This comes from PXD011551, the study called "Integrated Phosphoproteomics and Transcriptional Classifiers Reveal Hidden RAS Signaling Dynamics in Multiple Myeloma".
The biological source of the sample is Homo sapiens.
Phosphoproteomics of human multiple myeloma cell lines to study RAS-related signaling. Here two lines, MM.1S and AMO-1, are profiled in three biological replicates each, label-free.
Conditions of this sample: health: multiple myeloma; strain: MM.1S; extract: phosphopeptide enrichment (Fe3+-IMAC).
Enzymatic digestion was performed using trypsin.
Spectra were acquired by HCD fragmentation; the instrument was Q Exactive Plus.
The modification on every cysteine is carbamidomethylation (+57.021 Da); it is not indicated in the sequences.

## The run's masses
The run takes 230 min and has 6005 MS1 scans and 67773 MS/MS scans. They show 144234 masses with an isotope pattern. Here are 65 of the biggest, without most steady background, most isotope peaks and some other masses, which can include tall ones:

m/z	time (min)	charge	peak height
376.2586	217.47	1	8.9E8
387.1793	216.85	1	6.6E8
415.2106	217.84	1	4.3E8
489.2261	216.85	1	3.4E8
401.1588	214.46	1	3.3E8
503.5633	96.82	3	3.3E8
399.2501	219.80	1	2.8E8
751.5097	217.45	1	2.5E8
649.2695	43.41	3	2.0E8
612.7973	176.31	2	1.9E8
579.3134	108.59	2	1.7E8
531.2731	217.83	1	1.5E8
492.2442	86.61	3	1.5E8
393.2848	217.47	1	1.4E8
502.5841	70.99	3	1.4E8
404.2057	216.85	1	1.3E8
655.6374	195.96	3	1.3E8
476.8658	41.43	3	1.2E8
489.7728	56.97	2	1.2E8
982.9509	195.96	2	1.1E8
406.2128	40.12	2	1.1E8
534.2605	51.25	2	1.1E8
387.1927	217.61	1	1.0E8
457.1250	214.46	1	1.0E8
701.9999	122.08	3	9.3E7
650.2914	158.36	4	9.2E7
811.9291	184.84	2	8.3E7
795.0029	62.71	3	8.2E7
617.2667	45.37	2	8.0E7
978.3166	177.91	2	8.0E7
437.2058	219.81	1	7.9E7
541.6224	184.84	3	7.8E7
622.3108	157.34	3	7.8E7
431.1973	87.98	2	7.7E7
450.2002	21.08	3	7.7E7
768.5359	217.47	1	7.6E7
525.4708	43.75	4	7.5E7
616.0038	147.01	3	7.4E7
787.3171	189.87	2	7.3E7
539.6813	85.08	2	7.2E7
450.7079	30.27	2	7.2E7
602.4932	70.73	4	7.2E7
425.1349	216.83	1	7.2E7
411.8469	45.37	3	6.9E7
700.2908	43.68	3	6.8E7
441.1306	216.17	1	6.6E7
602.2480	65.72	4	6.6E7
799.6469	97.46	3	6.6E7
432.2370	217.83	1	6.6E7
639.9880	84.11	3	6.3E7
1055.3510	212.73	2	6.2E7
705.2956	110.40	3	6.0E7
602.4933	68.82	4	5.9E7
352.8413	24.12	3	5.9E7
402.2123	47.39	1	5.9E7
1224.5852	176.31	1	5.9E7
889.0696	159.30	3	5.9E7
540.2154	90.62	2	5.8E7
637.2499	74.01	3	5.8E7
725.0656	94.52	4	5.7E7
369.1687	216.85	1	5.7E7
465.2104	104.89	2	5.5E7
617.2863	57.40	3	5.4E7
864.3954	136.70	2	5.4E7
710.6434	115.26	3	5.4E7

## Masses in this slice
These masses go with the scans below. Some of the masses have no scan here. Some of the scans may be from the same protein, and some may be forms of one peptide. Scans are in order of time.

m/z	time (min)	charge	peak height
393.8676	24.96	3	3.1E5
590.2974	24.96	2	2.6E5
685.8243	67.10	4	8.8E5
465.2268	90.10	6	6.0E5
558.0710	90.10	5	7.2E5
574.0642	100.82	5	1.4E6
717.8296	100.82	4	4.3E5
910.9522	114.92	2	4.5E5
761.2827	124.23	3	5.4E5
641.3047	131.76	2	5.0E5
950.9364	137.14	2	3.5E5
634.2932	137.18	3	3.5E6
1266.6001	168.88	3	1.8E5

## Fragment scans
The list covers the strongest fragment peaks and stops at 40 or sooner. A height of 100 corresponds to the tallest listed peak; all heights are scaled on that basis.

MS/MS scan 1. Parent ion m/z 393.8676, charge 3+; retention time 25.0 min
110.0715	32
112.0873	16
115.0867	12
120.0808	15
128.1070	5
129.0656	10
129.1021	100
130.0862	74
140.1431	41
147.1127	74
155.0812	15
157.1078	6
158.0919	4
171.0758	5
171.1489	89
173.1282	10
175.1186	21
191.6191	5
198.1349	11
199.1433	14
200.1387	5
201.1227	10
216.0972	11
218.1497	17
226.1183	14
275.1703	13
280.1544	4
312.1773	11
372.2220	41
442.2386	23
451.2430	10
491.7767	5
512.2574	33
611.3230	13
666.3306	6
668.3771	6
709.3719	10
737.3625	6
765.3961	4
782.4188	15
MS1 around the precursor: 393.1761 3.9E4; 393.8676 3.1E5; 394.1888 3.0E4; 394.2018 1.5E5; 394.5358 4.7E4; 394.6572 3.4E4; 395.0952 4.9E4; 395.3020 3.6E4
Ions assigned: 147.1127 y1, 218.1497 y2, 275.1703 y3, 372.2220 y4, 199.1433 b2, 129.1021 y1-H2O, 130.0862 y1-NH3, 200.1387 y2-H2O, 201.1227 y2-NH3, 668.3771 y7-H3PO4, 782.4188 y8-H3PO4, 442.2386 y9-H3PO4++, 491.7767 y10-H3PO4++, 171.1489 a2, 129.0656 int GA, 155.0812 int PG, 216.0972 int TN, 226.1183 int PGA, 112.0873 Imm-R-NH3
Top hit: VVTNARS(+79.97)PGAK
How sure: very high, 98%
Protein: SAFB-like transcription modulator (SLTM, Q9NWH9)

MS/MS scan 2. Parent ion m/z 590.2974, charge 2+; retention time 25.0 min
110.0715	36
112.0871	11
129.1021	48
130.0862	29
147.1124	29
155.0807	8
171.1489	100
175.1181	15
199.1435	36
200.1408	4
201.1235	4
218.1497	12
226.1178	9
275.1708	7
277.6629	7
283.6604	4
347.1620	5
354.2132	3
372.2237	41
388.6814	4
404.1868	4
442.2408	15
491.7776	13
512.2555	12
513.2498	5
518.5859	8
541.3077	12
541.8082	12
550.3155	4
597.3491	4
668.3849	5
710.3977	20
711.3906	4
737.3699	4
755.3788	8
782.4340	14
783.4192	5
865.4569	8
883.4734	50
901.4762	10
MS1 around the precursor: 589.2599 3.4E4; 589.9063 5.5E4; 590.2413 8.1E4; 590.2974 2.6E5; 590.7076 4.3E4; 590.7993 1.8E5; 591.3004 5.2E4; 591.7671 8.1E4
Same neutral mass as scan 1, at another charge and at about the same time. Shared peaks include scan 1's b2, y1, y2, y3 and y4.
Ions assigned: 147.1124 y1, 218.1497 y2, 275.1708 y3, 372.2237 y4, 199.1435 b2, 129.1021 y1-H2O, 130.0862 y1-NH3, 200.1408 y2-H2O, 201.1235 y2-NH3, 354.2132 y4-H2O, 597.3491 y6-H3PO4, 668.3849 y7-H3PO4, 883.4734 y9-H3PO4, 442.2408 y9-H3PO4++, 491.7776 y10-H3PO4++, 710.3977 b7-H3PO4, 171.1489 a2, 541.3077 p-H3PO4++, 155.0807 int PG, 226.1178 int PGA, 112.0871 Imm-R-NH3, 541.8082 p-H3PO4++ iso1
Top hit: VVTNARS(+79.97)PGAK
How sure: very high, 99%
Protein: SAFB-like transcription modulator (SLTM, Q9NWH9)

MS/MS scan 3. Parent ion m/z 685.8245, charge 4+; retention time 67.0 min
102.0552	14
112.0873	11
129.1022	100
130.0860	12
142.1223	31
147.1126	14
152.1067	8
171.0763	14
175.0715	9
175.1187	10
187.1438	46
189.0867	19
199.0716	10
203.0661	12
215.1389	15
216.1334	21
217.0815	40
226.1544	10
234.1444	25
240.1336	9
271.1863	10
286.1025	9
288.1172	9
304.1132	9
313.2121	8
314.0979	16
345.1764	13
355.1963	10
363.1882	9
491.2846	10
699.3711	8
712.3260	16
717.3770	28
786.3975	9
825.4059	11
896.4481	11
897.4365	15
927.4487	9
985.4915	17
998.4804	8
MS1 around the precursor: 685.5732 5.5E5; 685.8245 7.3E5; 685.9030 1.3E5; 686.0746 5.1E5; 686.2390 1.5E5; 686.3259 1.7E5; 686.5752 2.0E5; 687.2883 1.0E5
Ions assigned: 147.1126 y1, 234.1444 y2, 363.1882 y3, 491.2846 y4, 717.3770 y6, 215.1389 b2, 129.1022 y1-H2O, 130.0860 y1-NH3, 216.1334 y2-H2O, 345.1764 y3-H2O, 699.3711 y6-H2O, 786.3975 y7-H3PO4, 985.4915 y9-H3PO4, 187.1438 a2, 286.1025 int TDS-H2O, 288.1172 int SEA, 304.1132 int TDS, 355.1963 int PEK, 102.0552 Imm-E
Top hit: ITDSEASKPKDGQDAIAQS(+79.97)PEKESK with an M+1 precursor
How sure: high, 90%
Protein: SAFB-like transcription modulator (SLTM, Q9NWH9)

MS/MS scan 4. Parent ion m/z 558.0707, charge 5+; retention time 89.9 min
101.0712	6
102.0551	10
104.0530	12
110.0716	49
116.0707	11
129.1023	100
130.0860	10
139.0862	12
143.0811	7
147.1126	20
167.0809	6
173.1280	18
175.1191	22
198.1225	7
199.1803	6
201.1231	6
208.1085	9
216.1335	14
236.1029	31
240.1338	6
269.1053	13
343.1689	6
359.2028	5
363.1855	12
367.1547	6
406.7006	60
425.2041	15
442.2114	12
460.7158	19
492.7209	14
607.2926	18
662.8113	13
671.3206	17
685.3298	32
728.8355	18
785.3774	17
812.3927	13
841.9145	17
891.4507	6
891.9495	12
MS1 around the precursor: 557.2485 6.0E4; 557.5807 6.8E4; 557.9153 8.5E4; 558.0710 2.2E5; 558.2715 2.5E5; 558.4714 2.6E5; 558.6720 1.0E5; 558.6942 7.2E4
Ions assigned: 175.1191 y1, 359.2028 y3, 812.3927 y6, 406.7006 y6++, 492.7209 y8++, 607.2926 y10++, 671.3206 y11++, 728.8355 y12++, 785.3774 y13++, 841.9145 y14++, 891.4507 y15++, 201.1231 b2, 662.8113 y11-NH3++, 173.1280 a2, 198.1225 int SK-H2O, 216.1335 int SK, 269.1053 int HM, 101.0712 Imm-Q, 104.0530 Imm-M, 110.0716 Imm-H, 891.9495 y15++ iso1
Top hit: ISSKS(+79.97)PGHMVILDQTKGDHCRPSR
How sure: moderate, 70%
Alternative assignments: ISS(+79.97)KSPGHMVILDQTKGDHCRPSR - very low, 20%
Protein: SAFB-like transcription modulator (SLTM, Q9NWH9)

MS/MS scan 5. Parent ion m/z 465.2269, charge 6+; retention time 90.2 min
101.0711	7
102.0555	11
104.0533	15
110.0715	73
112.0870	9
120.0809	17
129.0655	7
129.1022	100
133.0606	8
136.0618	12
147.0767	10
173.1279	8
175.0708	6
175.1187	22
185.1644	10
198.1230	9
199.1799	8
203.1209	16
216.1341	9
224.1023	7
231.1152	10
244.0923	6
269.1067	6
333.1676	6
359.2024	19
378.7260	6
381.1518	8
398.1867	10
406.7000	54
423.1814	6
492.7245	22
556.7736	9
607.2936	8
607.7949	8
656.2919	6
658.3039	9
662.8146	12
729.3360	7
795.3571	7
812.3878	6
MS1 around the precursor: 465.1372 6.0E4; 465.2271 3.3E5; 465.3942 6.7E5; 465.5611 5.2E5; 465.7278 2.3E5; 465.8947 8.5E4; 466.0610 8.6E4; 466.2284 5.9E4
Ions assigned: 175.1187 y1, 359.2024 y3, 812.3878 y6, 406.7000 y6++, 492.7245 y8++, 556.7736 y9++, 607.2936 y10++, 658.3039 y5-NH3, 795.3571 y6-NH3, 398.1867 y6-NH3++, 662.8146 y11-NH3++, 173.1279 a2, 147.0767 int SS-CO, 175.0708 int SS, 198.1230 int SK-H2O, 203.1209 int MV-CO, 216.1341 int SK, 231.1152 int MV, 244.0923 int DQ, 269.1067 int HM, 423.1814 int PGHM, 101.0711 Imm-Q, 104.0533 Imm-M, 110.0715 Imm-H, 112.0870 Imm-R-NH3, 607.7949 y10++ iso1
Top hit: ISSKS(+79.97)PGHMVILDQTKGDHCRPSR
How sure: low, 55%
Alternative assignments: IS(+79.97)SKSPGHMVILDQTKGDHCRPSR - very low, 15%; ISS(+79.97)KSPGHMVILDQTKGDHCRPSR - very low, 15%
Protein: SAFB-like transcription modulator (SLTM, Q9NWH9)

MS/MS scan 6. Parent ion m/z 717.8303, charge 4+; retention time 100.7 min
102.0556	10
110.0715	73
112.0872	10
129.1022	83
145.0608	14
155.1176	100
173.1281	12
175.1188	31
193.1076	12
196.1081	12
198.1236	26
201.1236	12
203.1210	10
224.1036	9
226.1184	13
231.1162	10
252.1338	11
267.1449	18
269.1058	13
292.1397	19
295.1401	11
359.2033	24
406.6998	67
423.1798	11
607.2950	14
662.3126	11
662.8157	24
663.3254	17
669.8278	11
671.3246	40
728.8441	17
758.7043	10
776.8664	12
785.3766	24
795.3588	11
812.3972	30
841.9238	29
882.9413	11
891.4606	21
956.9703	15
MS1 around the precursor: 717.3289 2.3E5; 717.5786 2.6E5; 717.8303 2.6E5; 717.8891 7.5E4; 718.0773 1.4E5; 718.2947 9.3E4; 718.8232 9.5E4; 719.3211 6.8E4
Ions assigned: 175.1188 y1, 359.2033 y3, 812.3972 y6, 406.6998 y6++, 607.2950 y10++, 671.3246 y11++, 728.8441 y12++, 785.3766 y13++, 841.9238 y14++, 891.4606 y15++, 956.9703 y16++, 201.1236 b2, 795.3588 y6-NH3, 662.3126 y11-H2O++, 662.8157 y11-NH3++, 776.8664 y13-NH3++, 882.9413 y15-NH3++, 173.1281 a2, 203.1210 int MV-CO, 231.1162 int MV, 269.1058 int HM, 292.1397 int PGH, 423.1798 int PGHM, 110.0715 Imm-H, 112.0872 Imm-R-NH3
Top hit: ISS(+79.97)KS(+79.97)PGHMVILDQTKGDHCRPSR with an M+2 precursor
How sure: moderate, 80%
Alternative assignments: IS(+79.97)SKS(+79.97)PGHMVILDQTKGDHCRPSR with an M+2 precursor - very low, 5%
Protein: SAFB-like transcription modulator (SLTM, Q9NWH9)

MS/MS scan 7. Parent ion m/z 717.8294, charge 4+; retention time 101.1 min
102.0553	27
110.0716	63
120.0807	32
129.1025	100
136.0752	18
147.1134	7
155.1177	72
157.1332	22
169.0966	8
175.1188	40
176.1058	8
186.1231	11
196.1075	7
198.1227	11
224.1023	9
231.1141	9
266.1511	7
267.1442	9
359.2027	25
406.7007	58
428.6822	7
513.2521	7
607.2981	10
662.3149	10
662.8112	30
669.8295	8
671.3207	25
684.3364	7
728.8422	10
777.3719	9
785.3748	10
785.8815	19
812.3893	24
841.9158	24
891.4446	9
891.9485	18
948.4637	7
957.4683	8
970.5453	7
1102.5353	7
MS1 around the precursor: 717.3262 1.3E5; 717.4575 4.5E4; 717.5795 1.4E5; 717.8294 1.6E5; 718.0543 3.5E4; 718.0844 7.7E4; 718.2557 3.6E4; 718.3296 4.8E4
Ions assigned: 175.1188 y1, 359.2027 y3, 812.3893 y6, 406.7007 y6++, 607.2981 y10++, 671.3207 y11++, 728.8422 y12++, 785.3748 y13++, 841.9158 y14++, 891.4446 y15++, 1102.5353 y19++, 662.3149 y11-H2O++, 662.8112 y11-NH3++, 948.4637 y16-NH3++, 428.6822 b8-H3PO4++, 186.1231 int KG, 231.1141 int MV, 110.0716 Imm-H, 785.8815 y13++ iso1, 891.9485 y15++ iso1
Top hit: IS(+79.97)SKS(+79.97)PGHMVILDQTKGDHCRPSR with an M+2 precursor
How sure: low, 45%
Alternative assignments: ISS(+79.97)KS(+79.97)PGHMVILDQTKGDHCRPSR with an M+2 precursor - very low, 30%; IS(+79.97)S(+79.97)KSPGHMVILDQTKGDHCRPSR with an M+2 precursor - very low, 10%
Protein: SAFB-like transcription modulator (SLTM, Q9NWH9)

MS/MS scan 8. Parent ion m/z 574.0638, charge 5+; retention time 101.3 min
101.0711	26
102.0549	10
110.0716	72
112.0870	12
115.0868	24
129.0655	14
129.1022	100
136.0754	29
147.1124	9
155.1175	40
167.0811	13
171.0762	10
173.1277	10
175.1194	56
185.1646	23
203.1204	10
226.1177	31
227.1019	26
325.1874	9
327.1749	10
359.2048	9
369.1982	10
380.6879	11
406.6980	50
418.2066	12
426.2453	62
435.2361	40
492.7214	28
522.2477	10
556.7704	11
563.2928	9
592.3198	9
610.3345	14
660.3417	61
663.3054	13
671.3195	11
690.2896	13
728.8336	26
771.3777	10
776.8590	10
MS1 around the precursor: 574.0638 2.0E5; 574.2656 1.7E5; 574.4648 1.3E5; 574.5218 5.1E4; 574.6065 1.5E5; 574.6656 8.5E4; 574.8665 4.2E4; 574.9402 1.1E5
Ions assigned: 175.1194 y1, 359.2048 y3, 406.6980 y6++, 492.7214 y8++, 556.7704 y9++, 671.3195 y11++, 728.8336 y12++, 776.8590 y13-NH3++, 522.2477 int PGHMV, 101.0711 Imm-Q, 110.0716 Imm-H, 112.0870 Imm-R-NH3
Top hit: IS(+79.97)SKS(+79.97)PGHMVILDQTKGDHCRPSR
How sure: low, 45%
Alternative assignments: ISS(+79.97)KS(+79.97)PGHMVILDQTKGDHCRPSR - very low, 35%; IS(+79.97)S(+79.97)KSPGHMVILDQTKGDHCRPSR - very low, 10%
Protein: SAFB-like transcription modulator (SLTM, Q9NWH9)

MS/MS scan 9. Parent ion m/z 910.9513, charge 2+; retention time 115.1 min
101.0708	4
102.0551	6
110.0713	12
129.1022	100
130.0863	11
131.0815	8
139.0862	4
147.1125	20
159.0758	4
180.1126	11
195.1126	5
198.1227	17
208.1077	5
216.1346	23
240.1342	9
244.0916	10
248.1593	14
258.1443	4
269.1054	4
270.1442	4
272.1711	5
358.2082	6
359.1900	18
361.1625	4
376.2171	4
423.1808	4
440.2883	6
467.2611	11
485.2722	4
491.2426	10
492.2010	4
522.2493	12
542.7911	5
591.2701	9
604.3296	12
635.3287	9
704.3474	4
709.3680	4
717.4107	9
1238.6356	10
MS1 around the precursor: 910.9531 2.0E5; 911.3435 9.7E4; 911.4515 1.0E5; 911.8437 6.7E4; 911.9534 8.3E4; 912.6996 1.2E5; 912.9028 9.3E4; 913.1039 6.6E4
Ions assigned: 147.1125 y1, 248.1593 y2, 376.2171 y3, 491.2426 y4, 604.3296 y5, 717.4107 y6, 542.7911 y9++, 129.1022 y1-H2O, 130.0863 y1-NH3, 358.2082 y3-H2O, 359.1900 y3-NH3, 270.1442 b3-H2O, 485.2722 b5-H3PO4, 423.1808 int PGHM, 522.2493 int PGHMV, 635.3287 int PGHMVI, 101.0708 Imm-Q, 110.0713 Imm-H
Top hit: ISSKS(+79.97)PGHMVILDQTK
How sure: moderate, 70%
Alternative assignments: ISS(+79.97)KSPGHMVILDQTK - very low, 15%; IS(+79.97)SKSPGHMVILDQTK - very low, 10%
Protein: SAFB-like transcription modulator (SLTM, Q9NWH9)

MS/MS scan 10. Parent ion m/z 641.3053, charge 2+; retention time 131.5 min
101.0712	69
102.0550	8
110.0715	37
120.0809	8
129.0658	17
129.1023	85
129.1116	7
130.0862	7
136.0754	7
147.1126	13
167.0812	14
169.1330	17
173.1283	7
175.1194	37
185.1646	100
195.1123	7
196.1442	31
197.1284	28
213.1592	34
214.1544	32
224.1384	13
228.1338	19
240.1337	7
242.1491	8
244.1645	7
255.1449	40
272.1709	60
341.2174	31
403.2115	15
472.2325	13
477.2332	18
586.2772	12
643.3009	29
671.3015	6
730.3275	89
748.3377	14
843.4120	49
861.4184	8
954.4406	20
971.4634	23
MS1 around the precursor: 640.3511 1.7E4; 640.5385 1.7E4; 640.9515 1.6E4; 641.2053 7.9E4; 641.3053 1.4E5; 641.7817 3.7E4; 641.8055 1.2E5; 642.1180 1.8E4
Ions assigned: 175.1194 y1, 272.1709 y2, 403.2115 y3, 213.1592 b2, 341.2174 b3, 255.1449 y2-NH3, 472.2325 y4-H3PO4, 586.2772 y5-H3PO4, 643.3009 y6-H3PO4, 730.3275 y7-H3PO4, 843.4120 y8-H3PO4, 971.4634 y9-H3PO4, 185.1646 a2, 214.1544 int QI-CO, 228.1338 int VQ, 242.1491 int QI, 101.0712 Imm-Q, 129.1116 Imm-R
Top hit: IVQISGNS(+79.97)MPR
How sure: very high, 98%
Protein: SAFB-like transcription modulator (SLTM, Q9NWH9)

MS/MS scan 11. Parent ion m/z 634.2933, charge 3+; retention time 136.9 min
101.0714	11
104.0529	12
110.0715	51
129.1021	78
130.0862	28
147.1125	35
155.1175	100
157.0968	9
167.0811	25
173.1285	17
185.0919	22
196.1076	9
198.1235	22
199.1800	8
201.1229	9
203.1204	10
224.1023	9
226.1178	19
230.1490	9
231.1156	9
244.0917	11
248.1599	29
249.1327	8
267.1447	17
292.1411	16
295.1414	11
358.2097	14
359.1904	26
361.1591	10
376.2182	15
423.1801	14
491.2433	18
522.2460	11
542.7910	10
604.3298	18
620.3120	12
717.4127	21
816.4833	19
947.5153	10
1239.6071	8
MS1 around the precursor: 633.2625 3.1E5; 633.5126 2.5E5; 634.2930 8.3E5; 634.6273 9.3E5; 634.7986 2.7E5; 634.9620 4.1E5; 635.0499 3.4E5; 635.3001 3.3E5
Ions assigned: 147.1125 y1, 248.1599 y2, 376.2182 y3, 491.2433 y4, 604.3298 y5, 717.4127 y6, 816.4833 y7, 947.5153 y8, 542.7910 y9++, 201.1229 b2, 129.1021 y1-H2O, 130.0862 y1-NH3, 230.1490 y2-H2O, 358.2097 y3-H2O, 359.1904 y3-NH3, 173.1285 a2, 203.1204 int MV-CO, 231.1156 int MV, 244.0917 int DQ, 292.1411 int PGH, 423.1801 int PGHM, 522.2460 int PGHMV, 101.0714 Imm-Q, 104.0529 Imm-M, 110.0715 Imm-H
Top hit: ISS(+79.97)KS(+79.97)PGHMVILDQTK
How sure: high, 90%
Alternative assignments: IS(+79.97)SKS(+79.97)PGHMVILDQTK - very low, 5%
Protein: SAFB-like transcription modulator (SLTM, Q9NWH9)

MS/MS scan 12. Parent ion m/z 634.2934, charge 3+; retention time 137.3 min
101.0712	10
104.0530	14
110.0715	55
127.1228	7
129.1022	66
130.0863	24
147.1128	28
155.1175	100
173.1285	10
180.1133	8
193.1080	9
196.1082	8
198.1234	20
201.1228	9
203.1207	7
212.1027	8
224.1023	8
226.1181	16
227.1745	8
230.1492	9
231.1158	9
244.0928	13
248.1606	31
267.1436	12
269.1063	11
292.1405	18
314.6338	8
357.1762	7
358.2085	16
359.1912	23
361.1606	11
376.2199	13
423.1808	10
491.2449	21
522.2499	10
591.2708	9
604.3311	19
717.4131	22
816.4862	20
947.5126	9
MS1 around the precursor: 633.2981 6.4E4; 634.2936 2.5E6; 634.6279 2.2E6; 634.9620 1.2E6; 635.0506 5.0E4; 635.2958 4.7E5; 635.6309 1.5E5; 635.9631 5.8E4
The same precursor as scan 11 and at about the same time. Shared peaks include scan 11's y1, y2, y3, y4, y5, y6, y7 and y8.
Ions assigned: 147.1128 y1, 248.1606 y2, 376.2199 y3, 491.2449 y4, 604.3311 y5, 717.4131 y6, 816.4862 y7, 947.5126 y8, 201.1228 b2, 129.1022 y1-H2O, 130.0863 y1-NH3, 230.1492 y2-H2O, 358.2085 y3-H2O, 359.1912 y3-NH3, 173.1285 a2, 203.1207 int MV-CO, 227.1745 int IL, 231.1158 int MV, 244.0928 int DQ, 269.1063 int HM, 292.1405 int PGH, 357.1762 int LDQ, 423.1808 int PGHM, 522.2499 int PGHMV, 101.0712 Imm-Q, 104.0530 Imm-M, 110.0715 Imm-H
Top hit: ISS(+79.97)KS(+79.97)PGHMVILDQTK
How sure: high, 90%
Alternative assignments: IS(+79.97)SKS(+79.97)PGHMVILDQTK - very low, 5%
Protein: SAFB-like transcription modulator (SLTM, Q9NWH9)

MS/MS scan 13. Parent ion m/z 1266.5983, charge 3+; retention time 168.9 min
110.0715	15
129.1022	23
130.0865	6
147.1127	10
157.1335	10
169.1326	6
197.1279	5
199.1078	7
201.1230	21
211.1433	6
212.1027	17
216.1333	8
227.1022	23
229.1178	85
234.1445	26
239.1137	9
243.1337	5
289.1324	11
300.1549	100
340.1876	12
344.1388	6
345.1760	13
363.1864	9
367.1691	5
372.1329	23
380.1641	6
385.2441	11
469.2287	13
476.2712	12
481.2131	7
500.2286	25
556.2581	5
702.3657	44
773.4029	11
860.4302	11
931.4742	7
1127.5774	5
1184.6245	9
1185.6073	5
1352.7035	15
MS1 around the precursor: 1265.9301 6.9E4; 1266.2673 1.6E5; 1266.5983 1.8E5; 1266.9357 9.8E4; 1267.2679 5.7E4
Ions assigned: nothing assigned
Top hit: none found

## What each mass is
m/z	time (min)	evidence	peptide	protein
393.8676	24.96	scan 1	VVTNARS(+79.97)PGAK	SLTM
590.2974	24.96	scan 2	VVTNARS(+79.97)PGAK	SLTM
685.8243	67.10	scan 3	ITDSEASKPKDGQDAIAQS(+79.97)PEKESK with an M+1 precursor	SLTM
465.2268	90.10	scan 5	ISSKS(+79.97)PGHMVILDQTKGDHCRPSR (site uncertain)	SLTM
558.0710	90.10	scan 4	ISSKS(+79.97)PGHMVILDQTKGDHCRPSR (site uncertain)	SLTM
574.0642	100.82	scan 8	IS(+79.97)SKS(+79.97)PGHMVILDQTKGDHCRPSR (site uncertain)	SLTM
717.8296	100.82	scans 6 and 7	ISS(+79.97)KS(+79.97)PGHMVILDQTKGDHCRPSR with an M+2 precursor (site uncertain)	SLTM
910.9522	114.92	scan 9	ISSKS(+79.97)PGHMVILDQTK (site uncertain)	SLTM
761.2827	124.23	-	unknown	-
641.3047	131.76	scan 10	IVQISGNS(+79.97)MPR	SLTM
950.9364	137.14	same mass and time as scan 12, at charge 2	ISS(+79.97)KS(+79.97)PGHMVILDQTK (site uncertain)	SLTM
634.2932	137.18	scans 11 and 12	ISS(+79.97)KS(+79.97)PGHMVILDQTK (site uncertain)	SLTM
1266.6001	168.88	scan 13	unknown	-

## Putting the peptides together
- Scans 1, 2, 3, 4, 5, 6, 7, 8, 9, 10, 11 and 12: 5 peptides of SAFB-like transcription modulator (SLTM, Q9NWH9). These scans cover residues 271-295, 415-425, 549-572 and 1007-1017 of its 1034 residues.